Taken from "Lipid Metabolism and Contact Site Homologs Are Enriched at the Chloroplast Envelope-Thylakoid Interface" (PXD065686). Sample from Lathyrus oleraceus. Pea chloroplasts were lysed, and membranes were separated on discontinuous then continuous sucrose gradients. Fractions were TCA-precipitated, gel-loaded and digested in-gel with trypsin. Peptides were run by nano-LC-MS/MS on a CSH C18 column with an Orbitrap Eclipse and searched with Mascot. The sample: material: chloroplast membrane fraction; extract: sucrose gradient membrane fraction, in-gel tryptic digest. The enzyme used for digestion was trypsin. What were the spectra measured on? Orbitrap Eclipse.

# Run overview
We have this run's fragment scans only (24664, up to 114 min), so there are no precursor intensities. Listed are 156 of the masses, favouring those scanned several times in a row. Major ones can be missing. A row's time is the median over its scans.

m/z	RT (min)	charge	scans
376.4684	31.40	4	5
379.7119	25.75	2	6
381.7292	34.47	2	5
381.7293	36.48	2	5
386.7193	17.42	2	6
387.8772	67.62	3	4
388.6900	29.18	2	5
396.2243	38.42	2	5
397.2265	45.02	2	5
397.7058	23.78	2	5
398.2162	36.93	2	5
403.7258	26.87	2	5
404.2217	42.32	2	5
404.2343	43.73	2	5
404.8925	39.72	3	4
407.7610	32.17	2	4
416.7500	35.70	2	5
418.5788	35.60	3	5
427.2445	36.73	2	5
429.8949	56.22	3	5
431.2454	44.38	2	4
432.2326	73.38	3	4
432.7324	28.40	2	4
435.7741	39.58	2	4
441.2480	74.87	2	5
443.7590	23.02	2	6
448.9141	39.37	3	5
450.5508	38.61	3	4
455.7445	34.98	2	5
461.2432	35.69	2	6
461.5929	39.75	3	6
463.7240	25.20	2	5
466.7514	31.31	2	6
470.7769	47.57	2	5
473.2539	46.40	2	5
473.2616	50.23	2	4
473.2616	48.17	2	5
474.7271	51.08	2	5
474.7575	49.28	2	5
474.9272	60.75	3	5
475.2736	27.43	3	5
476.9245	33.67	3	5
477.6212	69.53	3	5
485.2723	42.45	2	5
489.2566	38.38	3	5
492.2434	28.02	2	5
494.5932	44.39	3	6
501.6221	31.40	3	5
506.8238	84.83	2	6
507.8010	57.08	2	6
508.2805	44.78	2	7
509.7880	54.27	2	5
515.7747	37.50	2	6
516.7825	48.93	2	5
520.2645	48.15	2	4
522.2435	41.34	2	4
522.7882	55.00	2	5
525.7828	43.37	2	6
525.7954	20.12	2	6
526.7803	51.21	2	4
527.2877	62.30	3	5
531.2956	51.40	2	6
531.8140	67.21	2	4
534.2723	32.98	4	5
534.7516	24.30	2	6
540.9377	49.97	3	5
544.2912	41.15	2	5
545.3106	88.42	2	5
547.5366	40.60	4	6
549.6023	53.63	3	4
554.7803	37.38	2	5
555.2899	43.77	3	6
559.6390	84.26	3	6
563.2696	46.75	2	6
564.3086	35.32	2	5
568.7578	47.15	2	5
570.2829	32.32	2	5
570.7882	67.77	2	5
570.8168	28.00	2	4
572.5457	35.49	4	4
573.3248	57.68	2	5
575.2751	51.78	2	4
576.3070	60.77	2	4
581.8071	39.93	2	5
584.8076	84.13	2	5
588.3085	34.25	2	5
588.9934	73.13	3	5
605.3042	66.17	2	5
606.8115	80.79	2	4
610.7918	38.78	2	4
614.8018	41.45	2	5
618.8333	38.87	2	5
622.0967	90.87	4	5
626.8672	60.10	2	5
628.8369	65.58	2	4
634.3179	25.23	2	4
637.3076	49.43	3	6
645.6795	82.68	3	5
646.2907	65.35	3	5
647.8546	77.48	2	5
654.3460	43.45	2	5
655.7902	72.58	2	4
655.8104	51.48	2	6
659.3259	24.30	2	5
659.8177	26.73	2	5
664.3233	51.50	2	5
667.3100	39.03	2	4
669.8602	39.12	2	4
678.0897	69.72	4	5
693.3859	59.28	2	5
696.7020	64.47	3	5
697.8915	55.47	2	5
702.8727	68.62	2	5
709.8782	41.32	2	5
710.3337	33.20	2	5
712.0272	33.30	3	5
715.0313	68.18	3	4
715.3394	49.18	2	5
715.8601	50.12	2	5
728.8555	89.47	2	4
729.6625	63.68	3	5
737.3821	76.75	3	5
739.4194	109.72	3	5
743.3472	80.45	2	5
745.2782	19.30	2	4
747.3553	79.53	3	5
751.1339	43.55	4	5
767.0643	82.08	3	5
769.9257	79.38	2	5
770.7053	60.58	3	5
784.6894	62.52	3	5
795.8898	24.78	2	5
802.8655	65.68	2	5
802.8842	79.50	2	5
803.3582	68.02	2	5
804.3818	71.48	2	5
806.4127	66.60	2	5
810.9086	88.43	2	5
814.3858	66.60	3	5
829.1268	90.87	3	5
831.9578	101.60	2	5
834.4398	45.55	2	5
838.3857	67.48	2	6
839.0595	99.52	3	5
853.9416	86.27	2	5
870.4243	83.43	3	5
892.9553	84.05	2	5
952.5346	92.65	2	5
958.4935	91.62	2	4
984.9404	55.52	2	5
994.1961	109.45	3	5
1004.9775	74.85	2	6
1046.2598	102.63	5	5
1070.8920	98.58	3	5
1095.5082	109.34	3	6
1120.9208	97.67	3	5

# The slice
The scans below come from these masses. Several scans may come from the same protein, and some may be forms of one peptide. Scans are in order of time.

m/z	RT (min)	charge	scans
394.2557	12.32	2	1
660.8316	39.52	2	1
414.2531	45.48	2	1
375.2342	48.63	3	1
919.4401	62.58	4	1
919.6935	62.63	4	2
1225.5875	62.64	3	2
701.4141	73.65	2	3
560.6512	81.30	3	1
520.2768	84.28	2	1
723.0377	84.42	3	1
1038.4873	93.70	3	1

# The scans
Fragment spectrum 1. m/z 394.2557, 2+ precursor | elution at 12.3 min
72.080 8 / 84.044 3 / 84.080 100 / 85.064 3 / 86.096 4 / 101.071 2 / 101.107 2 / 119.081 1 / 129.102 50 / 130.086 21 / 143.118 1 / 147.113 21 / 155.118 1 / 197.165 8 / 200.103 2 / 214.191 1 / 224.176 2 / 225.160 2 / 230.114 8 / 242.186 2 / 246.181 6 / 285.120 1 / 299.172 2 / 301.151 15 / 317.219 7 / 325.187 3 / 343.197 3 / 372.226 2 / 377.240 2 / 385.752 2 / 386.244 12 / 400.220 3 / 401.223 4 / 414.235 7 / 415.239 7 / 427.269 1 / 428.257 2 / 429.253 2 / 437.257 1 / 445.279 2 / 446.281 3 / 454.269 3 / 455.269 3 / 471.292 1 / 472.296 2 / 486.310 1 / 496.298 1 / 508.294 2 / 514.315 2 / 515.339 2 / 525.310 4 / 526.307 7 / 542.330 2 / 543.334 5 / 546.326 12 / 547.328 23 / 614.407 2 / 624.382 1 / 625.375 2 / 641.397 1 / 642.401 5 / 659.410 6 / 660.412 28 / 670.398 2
Matched peaks: immonium V 72.080, immonium Q-NH3 84.044, immonium K-NH3 84.080, immonium L/I 86.096, immonium Q 101.071, a1 101.107, y1-H2O 129.102, y1-NH3 130.086, y1 147.113, a2 214.191, b2-H2O 224.176, b2-NH3 225.160, b2 242.186, y2 246.181, internal QAV 299.172, internal TQA 301.151, y3 317.219, internal LTQ-H2O 325.187, internal LTQ 343.197, internal TQAV 400.220, internal LTQA 414.235, y4-H2O 427.269, y4 445.279, b4-NH3 454.269, b4 471.292, b5 542.330, y5 546.326, b6 641.397, y6 659.410
Peptide: KLTQAVK
Assignment confidence: 0.99
Source protein: Translocon at the outer membrane of chloroplasts 64 (TOC64, Q9MUK5)

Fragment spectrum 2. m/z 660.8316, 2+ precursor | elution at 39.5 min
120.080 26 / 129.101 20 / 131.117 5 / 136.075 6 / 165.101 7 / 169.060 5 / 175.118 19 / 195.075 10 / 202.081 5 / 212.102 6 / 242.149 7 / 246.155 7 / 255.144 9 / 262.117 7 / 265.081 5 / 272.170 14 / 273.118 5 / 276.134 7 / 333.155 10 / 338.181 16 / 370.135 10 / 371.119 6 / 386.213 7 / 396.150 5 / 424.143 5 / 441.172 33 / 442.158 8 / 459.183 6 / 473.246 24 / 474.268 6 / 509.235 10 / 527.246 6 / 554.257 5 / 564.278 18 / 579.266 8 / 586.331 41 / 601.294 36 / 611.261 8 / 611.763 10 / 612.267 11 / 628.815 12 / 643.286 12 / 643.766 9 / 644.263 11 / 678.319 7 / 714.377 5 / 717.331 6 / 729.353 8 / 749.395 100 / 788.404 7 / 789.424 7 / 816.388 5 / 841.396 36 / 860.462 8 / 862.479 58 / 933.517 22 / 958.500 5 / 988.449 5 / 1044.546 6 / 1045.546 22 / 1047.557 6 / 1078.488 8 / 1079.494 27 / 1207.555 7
Matched peaks: immonium Y 136.075, b2-H2O 169.060, y1 175.118, internal SN 202.081, internal NP 212.102, y2-NH3 255.144, y2 272.170, internal SNA 273.118, b4-H2O 370.135, b4-NH3 371.119, y3 386.213, b5-H2O 441.172, b5-NH3 442.158, b5 459.183, y4 473.246, b6-H2O 554.257, y5 586.331, y6 749.395, y7 862.479, y8 933.517, y9 1047.557
Peptide: EGSNALYLSNPR
Assignment confidence: 0.99
Source protein: Protein ABCI7, chloroplastic (KIW84_025091, A0A9D4YJF2)

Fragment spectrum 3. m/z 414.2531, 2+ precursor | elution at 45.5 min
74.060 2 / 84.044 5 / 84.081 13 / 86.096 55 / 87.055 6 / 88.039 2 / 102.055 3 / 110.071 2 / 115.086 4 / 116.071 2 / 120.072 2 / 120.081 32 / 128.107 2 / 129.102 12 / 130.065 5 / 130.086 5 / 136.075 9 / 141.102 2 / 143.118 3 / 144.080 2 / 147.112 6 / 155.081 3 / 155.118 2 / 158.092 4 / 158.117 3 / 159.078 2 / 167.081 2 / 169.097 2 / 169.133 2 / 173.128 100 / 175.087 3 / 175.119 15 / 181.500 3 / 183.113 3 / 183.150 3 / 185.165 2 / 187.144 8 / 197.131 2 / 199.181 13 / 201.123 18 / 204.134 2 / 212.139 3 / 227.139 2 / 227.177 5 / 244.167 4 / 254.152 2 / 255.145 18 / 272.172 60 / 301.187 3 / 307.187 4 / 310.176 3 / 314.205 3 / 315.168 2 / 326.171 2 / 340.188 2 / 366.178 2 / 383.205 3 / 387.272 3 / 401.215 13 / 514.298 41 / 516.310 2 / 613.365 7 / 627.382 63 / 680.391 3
Matched peaks: immonium E-H2O 84.044, immonium L/I 86.096, immonium E 102.055, y1-NH3 158.092, a2 173.128, y1 175.119, b2-H2O 183.113, internal LL-CO 199.181, b2 201.123, internal LL 227.177, y2-NH3 255.145, y2 272.172, b3 314.205, internal LEP 340.188, y3-H2O 383.205, y3 401.215, y4 514.298, y5 627.382
Peptide: SLLLEPR
Assignment confidence: 0.99
Source protein: Protein ABCI7, chloroplastic (KIW84_025091, A0A9D4YJF2)

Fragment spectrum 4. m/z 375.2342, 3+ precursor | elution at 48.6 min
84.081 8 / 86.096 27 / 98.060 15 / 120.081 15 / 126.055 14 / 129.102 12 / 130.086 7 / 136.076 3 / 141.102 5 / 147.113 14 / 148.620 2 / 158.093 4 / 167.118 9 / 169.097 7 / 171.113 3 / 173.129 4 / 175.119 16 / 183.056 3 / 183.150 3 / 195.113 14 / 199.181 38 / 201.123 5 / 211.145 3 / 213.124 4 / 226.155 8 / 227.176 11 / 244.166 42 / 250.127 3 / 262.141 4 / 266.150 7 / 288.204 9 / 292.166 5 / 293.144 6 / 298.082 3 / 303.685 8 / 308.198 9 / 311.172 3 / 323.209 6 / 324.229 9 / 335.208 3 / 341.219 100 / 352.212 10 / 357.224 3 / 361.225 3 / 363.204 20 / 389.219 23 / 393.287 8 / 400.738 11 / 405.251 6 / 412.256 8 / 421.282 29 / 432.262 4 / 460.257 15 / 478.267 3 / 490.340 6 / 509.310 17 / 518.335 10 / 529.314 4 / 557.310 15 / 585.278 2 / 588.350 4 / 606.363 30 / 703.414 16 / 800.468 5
Matched peaks: immonium K-NH3 84.081, immonium L/I 86.096, y1-H2O 129.102, y1-NH3 130.086, internal PA-CO 141.102, y1 147.113, internal PP-CO 167.118, internal PA 169.097, y3++ 171.113, internal LP-CO 183.150, internal PP 195.113, a2 199.181, internal LP 211.145, y2-H2O 226.155, b2 227.176, y2 244.166, internal PPA 266.150, internal PPP 292.166, y6++ 303.685, internal LPP 308.198, y3-H2O 323.209, b3 324.229, y3 341.219, y7++ 352.212, internal PPPA 363.204, internal PPPP 389.219, a4 393.287, y8++ 400.738, internal LPPP 405.251, y4 412.256, b4 421.282, internal PPPPA 460.257, a5 490.340, y5 509.310, b5 518.335, internal PPPPPA 557.310, y6 606.363, y7 703.414, y8 800.468
Peptide: LLPPPPPAPPK
Assignment confidence: 0.99
Source protein: Translocon at the outer membrane of chloroplasts 64 (TOC64, Q9MUK5)

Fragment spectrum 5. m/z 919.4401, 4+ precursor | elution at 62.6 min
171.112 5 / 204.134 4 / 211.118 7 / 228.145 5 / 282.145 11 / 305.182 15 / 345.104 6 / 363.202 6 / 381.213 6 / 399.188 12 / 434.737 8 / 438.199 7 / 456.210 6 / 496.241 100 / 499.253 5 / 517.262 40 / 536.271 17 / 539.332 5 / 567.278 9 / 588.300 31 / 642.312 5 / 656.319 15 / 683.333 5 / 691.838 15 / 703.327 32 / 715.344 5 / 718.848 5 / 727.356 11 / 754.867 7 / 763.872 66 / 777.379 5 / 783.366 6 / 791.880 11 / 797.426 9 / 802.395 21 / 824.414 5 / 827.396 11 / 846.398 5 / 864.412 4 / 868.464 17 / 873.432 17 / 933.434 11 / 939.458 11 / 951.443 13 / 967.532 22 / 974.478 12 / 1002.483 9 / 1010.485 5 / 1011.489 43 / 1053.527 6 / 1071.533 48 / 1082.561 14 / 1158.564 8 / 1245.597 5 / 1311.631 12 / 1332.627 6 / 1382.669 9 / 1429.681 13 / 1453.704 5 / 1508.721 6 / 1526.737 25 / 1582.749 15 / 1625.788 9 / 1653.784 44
Matched peaks: internal IG 171.112, y2 204.134, b2-NH3 211.118, b2 228.145, internal PPS 282.145, y3 305.182, internal DND 345.104, internal PPSV 381.213, internal PSVD 399.188, b9++ 434.737, internal PPSSS 456.210, internal PPSVD 496.241, y5-H2O 499.253, y5 517.262, y11++ 536.271, b5 539.332, y6 588.300, b13++ 656.319, b14++ 691.838, y7 703.327, y15++ 715.344, b15-NH3++ 718.848, b15++ 727.356, y16-H2O++ 754.867, y16++ 763.872, b16-NH3++ 783.366, b16++ 791.880, b8 797.426, y8 802.395, b17++ 827.396, b9 868.464, y9 873.432, b10 967.532, y10 974.478, y21-H2O++ 1002.483, y21++ 1011.489, y11-H2O 1053.527, y11 1071.533, b11 1082.561, y12 1158.564, y13 1245.597, b13 1311.631, y14 1332.627, b14 1382.669, y15 1429.681, b15 1453.704, y16-H2O 1508.721, y16 1526.737, b16 1582.749, a17 1625.788, b17 1653.784
Peptide: ARPTIGSNAVDNDAAEAPPSVDPPSSSPTAVDAPDTGK
Assignment confidence: 0.99
Source protein: WPP domain-containing protein (KIW84_051413, A0A9D4WM09)

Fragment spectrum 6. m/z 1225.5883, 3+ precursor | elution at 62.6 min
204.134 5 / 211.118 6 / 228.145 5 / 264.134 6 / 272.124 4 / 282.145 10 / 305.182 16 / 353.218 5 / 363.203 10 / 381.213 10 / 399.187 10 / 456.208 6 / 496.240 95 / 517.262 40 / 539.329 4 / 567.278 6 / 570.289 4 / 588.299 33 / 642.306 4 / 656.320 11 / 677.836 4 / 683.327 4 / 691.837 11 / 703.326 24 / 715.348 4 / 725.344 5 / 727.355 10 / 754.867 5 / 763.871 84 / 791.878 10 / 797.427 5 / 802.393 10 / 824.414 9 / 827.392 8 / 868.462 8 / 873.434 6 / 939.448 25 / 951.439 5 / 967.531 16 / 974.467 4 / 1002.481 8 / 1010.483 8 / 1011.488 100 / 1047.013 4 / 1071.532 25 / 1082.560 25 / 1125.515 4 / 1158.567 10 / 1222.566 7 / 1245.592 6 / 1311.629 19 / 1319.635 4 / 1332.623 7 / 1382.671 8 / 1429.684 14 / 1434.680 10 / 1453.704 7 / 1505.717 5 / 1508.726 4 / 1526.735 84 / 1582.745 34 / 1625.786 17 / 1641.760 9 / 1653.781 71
Same neutral mass as scan 5, at another charge and at about the same time. The peaks in common include that scan's y12, y13, y14, y15, y15++, y16, y16++ and y21++.
Matched peaks: y2 204.134, b2-NH3 211.118, b2 228.145, internal PPS-H2O 264.134, internal AAE 272.124, internal PPS 282.145, y3 305.182, internal PPSV 381.213, internal PSVD 399.187, internal PPSSS 456.208, internal PPSVD 496.240, y5 517.262, b5 539.329, y6-H2O 570.289, y6 588.299, b13++ 656.320, b14-NH3++ 683.327, b14++ 691.837, y7 703.326, y15++ 715.348, b15++ 727.355, y16-H2O++ 754.867, y16++ 763.871, b16++ 791.878, b8 797.427, y8 802.393, b17++ 827.392, b9 868.462, y9 873.434, b10 967.531, y21-H2O++ 1002.481, y21++ 1011.488, y22++ 1047.013, y11 1071.532, b11 1082.560, y12 1158.567, y13 1245.592, b13 1311.629, y14 1332.623, b14 1382.671, y15 1429.684, b15 1453.704, y16-H2O 1508.726, y16 1526.735, b16 1582.745, a17 1625.786, y17 1641.760, b17 1653.781
Peptide: ARPTIGSNAVDNDAAEAPPSVDPPSSSPTAVDAPDTGK
Assignment confidence: 0.99
Source protein: WPP domain-containing protein (KIW84_051413, A0A9D4WM09)

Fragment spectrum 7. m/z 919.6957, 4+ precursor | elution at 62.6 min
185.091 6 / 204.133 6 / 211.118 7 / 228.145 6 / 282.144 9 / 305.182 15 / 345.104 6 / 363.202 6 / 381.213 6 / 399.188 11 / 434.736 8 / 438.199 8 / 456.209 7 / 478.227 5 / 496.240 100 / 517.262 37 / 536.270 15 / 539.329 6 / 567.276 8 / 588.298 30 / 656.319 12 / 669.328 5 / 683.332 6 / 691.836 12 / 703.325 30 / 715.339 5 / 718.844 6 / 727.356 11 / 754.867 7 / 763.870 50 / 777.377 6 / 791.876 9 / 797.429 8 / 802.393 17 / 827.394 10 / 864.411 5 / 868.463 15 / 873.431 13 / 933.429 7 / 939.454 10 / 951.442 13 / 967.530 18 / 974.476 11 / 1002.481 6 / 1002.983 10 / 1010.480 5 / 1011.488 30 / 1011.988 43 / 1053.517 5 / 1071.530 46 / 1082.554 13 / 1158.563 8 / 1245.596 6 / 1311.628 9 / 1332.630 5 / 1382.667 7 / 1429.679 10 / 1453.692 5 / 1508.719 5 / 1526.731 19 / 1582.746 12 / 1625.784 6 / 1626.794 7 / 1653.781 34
Matched peaks: internal PS 185.091, y2 204.133, b2-NH3 211.118, b2 228.145, internal PPS 282.144, y3 305.182, internal DND 345.104, internal PPSV 381.213, internal PSVD 399.188, b9++ 434.736, internal PPSSS 456.209, internal PPSVD 496.240, y5 517.262, y11++ 536.270, b5 539.329, y6 588.298, b13++ 656.319, b14++ 691.836, y7 703.325, y15++ 715.339, b15-NH3++ 718.844, b15++ 727.356, y16-H2O++ 754.867, y16++ 763.870, b16++ 791.876, b8 797.429, y8 802.393, b17++ 827.394, b9 868.463, y9 873.431, b10 967.530, y10 974.476, y21-H2O++ 1002.481, y21-H2O++ isotope 1002.983, y21++ 1011.488, y21++ isotope 1011.988, y11-H2O 1053.517, y11 1071.530, b11 1082.554, y12 1158.563, y13 1245.596, b13 1311.628, y14 1332.630, b14 1382.667, y15 1429.679, b15 1453.692, y16-H2O 1508.719, y16 1526.731, b16 1582.746, a17 1625.784, a17 isotope 1626.794, b17 1653.781
Peptide: ARPTIGSNAVDNDAAEAPPSVDPPSSSPTAVDAPDTGK isolated at M+1
Assignment confidence: 0.99
Source protein: WPP domain-containing protein (KIW84_051413, A0A9D4WM09)

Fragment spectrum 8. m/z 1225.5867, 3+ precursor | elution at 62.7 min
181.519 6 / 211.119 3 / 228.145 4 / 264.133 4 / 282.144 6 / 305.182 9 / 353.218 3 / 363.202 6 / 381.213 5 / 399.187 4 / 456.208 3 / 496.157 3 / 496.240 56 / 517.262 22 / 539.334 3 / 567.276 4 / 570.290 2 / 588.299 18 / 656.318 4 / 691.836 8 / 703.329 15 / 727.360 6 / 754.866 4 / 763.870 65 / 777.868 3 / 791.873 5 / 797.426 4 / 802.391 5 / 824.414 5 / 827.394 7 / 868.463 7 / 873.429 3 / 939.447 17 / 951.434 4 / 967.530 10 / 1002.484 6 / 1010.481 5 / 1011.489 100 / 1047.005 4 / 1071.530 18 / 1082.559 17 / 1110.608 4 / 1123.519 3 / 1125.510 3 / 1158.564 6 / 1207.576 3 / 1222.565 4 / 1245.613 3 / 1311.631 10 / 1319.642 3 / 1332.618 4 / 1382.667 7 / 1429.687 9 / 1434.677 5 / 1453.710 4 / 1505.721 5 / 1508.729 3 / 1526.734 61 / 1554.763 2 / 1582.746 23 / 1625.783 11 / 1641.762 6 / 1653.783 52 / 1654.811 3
The same precursor as scan 6 and at about the same time. Recurring here: scan 6's y12, y14, y15, y16, y16++, y17, y21++ and y22++.
Matched peaks: b2-NH3 211.119, b2 228.145, internal PPS-H2O 264.133, internal PPS 282.144, y3 305.182, internal PPSV 381.213, internal PSVD 399.187, internal PPSSS 456.208, internal PPSVD 496.240, y5 517.262, b5 539.334, y6-H2O 570.290, y6 588.299, b13++ 656.318, b14++ 691.836, y7 703.329, b15++ 727.360, y16-H2O++ 754.866, y16++ 763.870, b16++ 791.873, b8 797.426, y8 802.391, b17++ 827.394, b9 868.463, y9 873.429, b10 967.530, y21-H2O++ 1002.484, y21++ 1011.489, y22++ 1047.005, y11 1071.530, b11 1082.559, y12 1158.564, b13 1311.631, y14 1332.618, b14 1382.667, y15 1429.687, b15 1453.710, y16-H2O 1508.729, y16 1526.734, b16 1582.746, a17 1625.783, y17 1641.762, b17 1653.783
Peptide: ARPTIGSNAVDNDAAEAPPSVDPPSSSPTAVDAPDTGK
Assignment confidence: 0.99
Source protein: WPP domain-containing protein (KIW84_051413, A0A9D4WM09)

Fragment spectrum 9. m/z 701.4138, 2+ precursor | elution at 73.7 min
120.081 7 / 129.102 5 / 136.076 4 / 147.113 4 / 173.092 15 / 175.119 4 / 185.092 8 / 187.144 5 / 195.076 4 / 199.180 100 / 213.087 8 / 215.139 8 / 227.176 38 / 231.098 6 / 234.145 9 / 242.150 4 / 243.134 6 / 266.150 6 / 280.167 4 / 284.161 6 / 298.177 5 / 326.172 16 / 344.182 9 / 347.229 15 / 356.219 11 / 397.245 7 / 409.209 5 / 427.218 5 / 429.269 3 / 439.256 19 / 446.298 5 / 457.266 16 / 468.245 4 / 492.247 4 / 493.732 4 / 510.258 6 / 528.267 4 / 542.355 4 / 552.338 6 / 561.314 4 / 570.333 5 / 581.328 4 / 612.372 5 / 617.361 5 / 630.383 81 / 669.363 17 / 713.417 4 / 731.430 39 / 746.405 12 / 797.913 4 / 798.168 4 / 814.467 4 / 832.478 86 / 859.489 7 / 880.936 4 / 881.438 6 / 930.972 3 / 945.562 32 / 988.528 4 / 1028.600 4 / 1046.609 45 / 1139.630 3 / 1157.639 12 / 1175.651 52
Matched peaks: y1-H2O 129.102, y1 147.113, internal PS 185.092, internal TL-CO 187.144, a2 199.180, internal ET-H2O 213.087, internal TL 215.139, b2 227.176, internal ET 231.098, y2 234.145, internal IE 243.134, internal PSV-H2O 266.150, internal PSV 284.161, internal IET-H2O 326.172, internal IET 344.182, y3 347.229, b3 356.219, internal PSVL 397.245, y4-NH3 429.269, b4-H2O 439.256, y4 446.298, b4 457.266, b5-H2O 552.338, y6-H2O 612.372, y6 630.383, y7-H2O 713.417, y7 731.430, y8-H2O 814.467, y8 832.478, y9 945.562, y10-H2O 1028.600, y10 1046.609, y11-H2O 1157.639, y11 1175.651
Peptide: LIETLTTPSVLSK
Assignment confidence: 0.99
Source protein: WPP domain-containing protein (KIW84_051413, A0A9D4WM09)

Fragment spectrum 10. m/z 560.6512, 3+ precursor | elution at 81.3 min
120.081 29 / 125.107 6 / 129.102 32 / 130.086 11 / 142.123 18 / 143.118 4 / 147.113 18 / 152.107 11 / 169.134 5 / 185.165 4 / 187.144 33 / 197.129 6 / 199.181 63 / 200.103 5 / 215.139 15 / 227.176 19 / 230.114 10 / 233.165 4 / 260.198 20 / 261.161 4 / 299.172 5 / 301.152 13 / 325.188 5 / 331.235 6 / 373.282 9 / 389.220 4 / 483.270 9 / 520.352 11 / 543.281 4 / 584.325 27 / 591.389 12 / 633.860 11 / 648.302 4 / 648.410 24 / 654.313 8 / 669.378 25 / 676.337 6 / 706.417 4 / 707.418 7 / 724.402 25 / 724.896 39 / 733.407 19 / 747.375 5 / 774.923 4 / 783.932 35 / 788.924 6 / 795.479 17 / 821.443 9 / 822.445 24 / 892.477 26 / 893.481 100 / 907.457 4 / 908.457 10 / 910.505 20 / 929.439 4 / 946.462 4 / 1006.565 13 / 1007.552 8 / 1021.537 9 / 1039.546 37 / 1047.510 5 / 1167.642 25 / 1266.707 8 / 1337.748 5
Matched peaks: immonium F 120.081, y1-H2O 129.102, y1-NH3 130.086, y1 147.113, y3++ 187.144, b2-H2O 197.129, internal QA 200.103, b2 215.139, internal TQ 230.114, internal FL-CO 233.165, y2 260.198, internal FL 261.161, internal QAV 299.172, internal TQA 301.152, b3-H2O 325.188, y3 373.282, internal GAFL 389.220, y4 520.352, y10++ 584.325, y5 591.389, y11++ 633.860, y6 648.410, y12++ 669.378, y13-H2O++ 724.402, y13-NH3++ 724.896, y13++ 733.407, y14-H2O++ 774.923, y14++ 783.932, y7 795.479, y8-NH3 893.481, y8 910.505, y9-H2O 1021.537, y9 1039.546, y10 1167.642, y11 1266.707, y12 1337.748
Peptide: LTQAVKEDFGAFLLK
Assignment confidence: 0.99
Source protein: Translocon at the outer membrane of chloroplasts 64 (TOC64, Q9MUK5)
Probably co-isolated: LLADDLFLAK/2 at m/z 559.83, with b2 227.176, y3 331.235, y6 706.417, y7 821.443, y8 892.477

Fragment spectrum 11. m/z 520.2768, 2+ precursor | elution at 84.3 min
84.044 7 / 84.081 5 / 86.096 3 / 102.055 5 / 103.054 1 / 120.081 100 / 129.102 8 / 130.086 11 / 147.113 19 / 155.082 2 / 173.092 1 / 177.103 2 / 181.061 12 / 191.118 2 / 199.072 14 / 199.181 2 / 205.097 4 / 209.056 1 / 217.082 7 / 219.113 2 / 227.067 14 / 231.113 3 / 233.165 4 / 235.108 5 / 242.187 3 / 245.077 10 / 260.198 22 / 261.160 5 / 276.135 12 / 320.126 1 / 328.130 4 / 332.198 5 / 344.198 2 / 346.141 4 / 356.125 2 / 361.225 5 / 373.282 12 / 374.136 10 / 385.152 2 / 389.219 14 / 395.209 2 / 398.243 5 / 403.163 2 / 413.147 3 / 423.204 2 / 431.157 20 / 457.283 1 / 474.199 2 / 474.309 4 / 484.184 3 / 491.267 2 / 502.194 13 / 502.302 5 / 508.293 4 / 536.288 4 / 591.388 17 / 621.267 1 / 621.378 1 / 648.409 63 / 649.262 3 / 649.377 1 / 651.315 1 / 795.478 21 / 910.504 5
Against scan 10, this peptide measures about 640.39 Da lighter. The peaks in common include scan 10's y1, y2, y3, y5, y6, y7 and y8.
Matched peaks: immonium E-H2O 84.044, immonium K-NH3 84.081, immonium L/I 86.096, a1 102.055, immonium F 120.081, y1-H2O 129.102, y1-NH3 130.086, y1 147.113, internal FG-CO 177.103, internal AF-CO 191.118, internal FG 205.097, a2 217.082, internal AF 219.113, b2-H2O 227.067, internal FL-CO 233.165, y2-H2O 242.187, b2 245.077, y2 260.198, internal FL 261.160, internal FGA 276.135, internal DFG 320.126, internal AFL 332.198, y3 373.282, b3-H2O 374.136, internal GAFL 389.219, y7++ 398.243, internal FGAF 423.204, b4-H2O 431.157, b5-H2O 502.194, y5 591.388, y6 648.409, b6-H2O 649.262, y7 795.478, y8 910.504
Peptide: EDFGAFLLK
Assignment confidence: 0.99
Source protein: Translocon at the outer membrane of chloroplasts 64 (TOC64, Q9MUK5)

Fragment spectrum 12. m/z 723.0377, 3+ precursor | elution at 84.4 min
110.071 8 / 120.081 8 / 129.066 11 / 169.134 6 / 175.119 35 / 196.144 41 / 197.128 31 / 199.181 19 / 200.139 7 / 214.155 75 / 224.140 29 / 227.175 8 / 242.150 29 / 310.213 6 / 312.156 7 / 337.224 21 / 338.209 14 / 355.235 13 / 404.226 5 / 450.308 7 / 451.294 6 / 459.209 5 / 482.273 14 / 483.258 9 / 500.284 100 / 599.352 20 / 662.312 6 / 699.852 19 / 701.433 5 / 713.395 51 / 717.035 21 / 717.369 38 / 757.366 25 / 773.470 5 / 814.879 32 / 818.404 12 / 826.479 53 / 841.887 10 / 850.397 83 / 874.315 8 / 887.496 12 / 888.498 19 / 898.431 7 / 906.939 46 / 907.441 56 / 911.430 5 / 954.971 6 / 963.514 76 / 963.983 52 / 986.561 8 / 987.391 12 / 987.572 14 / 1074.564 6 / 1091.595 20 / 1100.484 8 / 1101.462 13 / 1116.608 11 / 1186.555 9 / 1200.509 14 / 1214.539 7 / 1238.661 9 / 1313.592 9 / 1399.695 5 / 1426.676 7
Matched peaks: immonium H 110.071, immonium F 120.081, internal VP-CO 169.134, y1 175.119, internal VP 197.128, internal II-CO 199.181, a2 214.155, b2-H2O 224.140, internal II 227.175, b2 242.150, internal VPL 310.213, b3-H2O 337.224, b3-NH3 338.209, b3 355.235, b4-H2O 450.308, b4-NH3 451.294, y8++ 482.273, y4-NH3 483.258, y4 500.284, y5 599.352, b11-H2O++ 662.312, y11++ 699.852, y6 713.395, prec-H2O+++ 717.035, prec-NH3+++ 717.369, y12++ 757.366, y13++ 814.879, y7 826.479, y14-NH3++ 841.887, y14++ 850.397, y15-NH3++ 898.431, y15++ 906.939, y15++ isotope 907.441, b8-H2O 911.430, y16-NH3++ 954.971, y9-NH3 1074.564, y9 1091.595, b10-H2O 1186.555, y10 1238.661
Peptide: QIIIADDC(+57.02)FQHLNVPLDR
Assignment confidence: 0.99
Source protein: Translocon at the outer membrane of chloroplasts 64 (TOC64, Q9MUK5)
Probably co-isolated: DTLEVDAALIATGR/2 at m/z 722.89, with y4 404.226, b4 459.209, y7 701.433, y9 887.496, y10 986.561

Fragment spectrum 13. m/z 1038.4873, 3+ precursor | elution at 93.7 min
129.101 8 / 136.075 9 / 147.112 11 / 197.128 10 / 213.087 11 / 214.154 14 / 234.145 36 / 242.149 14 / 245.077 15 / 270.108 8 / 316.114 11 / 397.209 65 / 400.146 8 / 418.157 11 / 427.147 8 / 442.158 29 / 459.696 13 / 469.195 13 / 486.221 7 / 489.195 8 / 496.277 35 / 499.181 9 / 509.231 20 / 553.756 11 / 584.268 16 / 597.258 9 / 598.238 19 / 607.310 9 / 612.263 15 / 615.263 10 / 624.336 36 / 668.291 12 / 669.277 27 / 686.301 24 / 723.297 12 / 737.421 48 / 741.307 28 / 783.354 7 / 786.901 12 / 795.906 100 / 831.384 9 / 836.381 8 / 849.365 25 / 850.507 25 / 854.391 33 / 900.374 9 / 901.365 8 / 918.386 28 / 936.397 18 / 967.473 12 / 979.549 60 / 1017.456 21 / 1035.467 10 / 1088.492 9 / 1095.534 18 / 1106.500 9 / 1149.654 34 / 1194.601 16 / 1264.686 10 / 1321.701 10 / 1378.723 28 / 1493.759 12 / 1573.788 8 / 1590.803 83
Matched peaks: y1-H2O 129.101, immonium Y 136.075, y1 147.112, internal PD 213.087, a2 214.154, y2 234.145, b2 242.149, internal ED 245.077, internal PDG 270.108, internal DEA 316.114, y3 397.209, internal PDGGD 442.158, b4-NH3 469.195, b4 486.221, y4 496.277, internal PDGGDG 499.181, b5-H2O 597.258, b5-NH3 598.238, y5-NH3 607.310, b5 615.263, y5 624.336, b6-H2O 668.291, b6-NH3 669.277, b6 686.301, y6 737.421, y15-H2O++ 786.901, y15++ 795.906, b7 849.365, y7 850.507, b8-H2O 918.386, b8 936.397, y8 979.549, b9-H2O 1017.456, b9 1035.467, b10-H2O 1088.492, b10 1106.500, y10 1149.654, y11 1264.686, y12 1321.701, y13 1378.723, y14 1493.759, y15-NH3 1573.788, y15 1590.803
Peptide: QIEDEAYSVASDSGAPDGGDGIEILQVYSK
Assignment confidence: 0.99
Source protein: WPP domain-containing protein (KIW84_051413, A0A9D4WM09)

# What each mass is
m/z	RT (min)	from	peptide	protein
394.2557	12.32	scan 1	KLTQAVK	TOC64
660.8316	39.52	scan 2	EGSNALYLSNPR	Protein ABCI7, chloroplastic (A0A9D4YJF2)
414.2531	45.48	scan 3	SLLLEPR	Protein ABCI7, chloroplastic (A0A9D4YJF2)
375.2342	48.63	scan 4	LLPPPPPAPPK	TOC64
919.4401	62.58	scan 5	ARPTIGSNAVDNDAAEAPPSVDPPSSSPTAVDAPDTGK	WPP domain-containing protein (A0A9D4WM09)
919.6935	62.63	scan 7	ARPTIGSNAVDNDAAEAPPSVDPPSSSPTAVDAPDTGK isolated at M+1	WPP domain-containing protein (A0A9D4WM09)
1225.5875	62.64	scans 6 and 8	ARPTIGSNAVDNDAAEAPPSVDPPSSSPTAVDAPDTGK	WPP domain-containing protein (A0A9D4WM09)
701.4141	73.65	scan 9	LIETLTTPSVLSK	WPP domain-containing protein (A0A9D4WM09)
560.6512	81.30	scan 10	LTQAVKEDFGAFLLK	TOC64
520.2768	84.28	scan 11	EDFGAFLLK	TOC64
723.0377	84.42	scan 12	QIIIADDC(+57.02)FQHLNVPLDR	TOC64
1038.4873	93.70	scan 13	QIEDEAYSVASDSGAPDGGDGIEILQVYSK	WPP domain-containing protein (A0A9D4WM09)

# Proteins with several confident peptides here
- Scans 1, 4, 10, 11 and 12: 5 peptides of Translocon at the outer membrane of chloroplasts 64 (TOC64, Q9MUK5). These scans cover residues 28-43, 46-56 and 235-252 of its 593 residues.
- Scans 2 and 3: 2 peptides of Protein ABCI7, chloroplastic (KIW84_025091, A0A9D4YJF2). These scans cover residues 214-225 and 391-397 of its 480 residues.
- Scans 5, 6, 7, 8, 9 and 13: 3 peptides of WPP domain-containing protein (KIW84_051413, A0A9D4WM09). These scans cover residues 51-63, 79-108 and 120-157 of its 166 residues.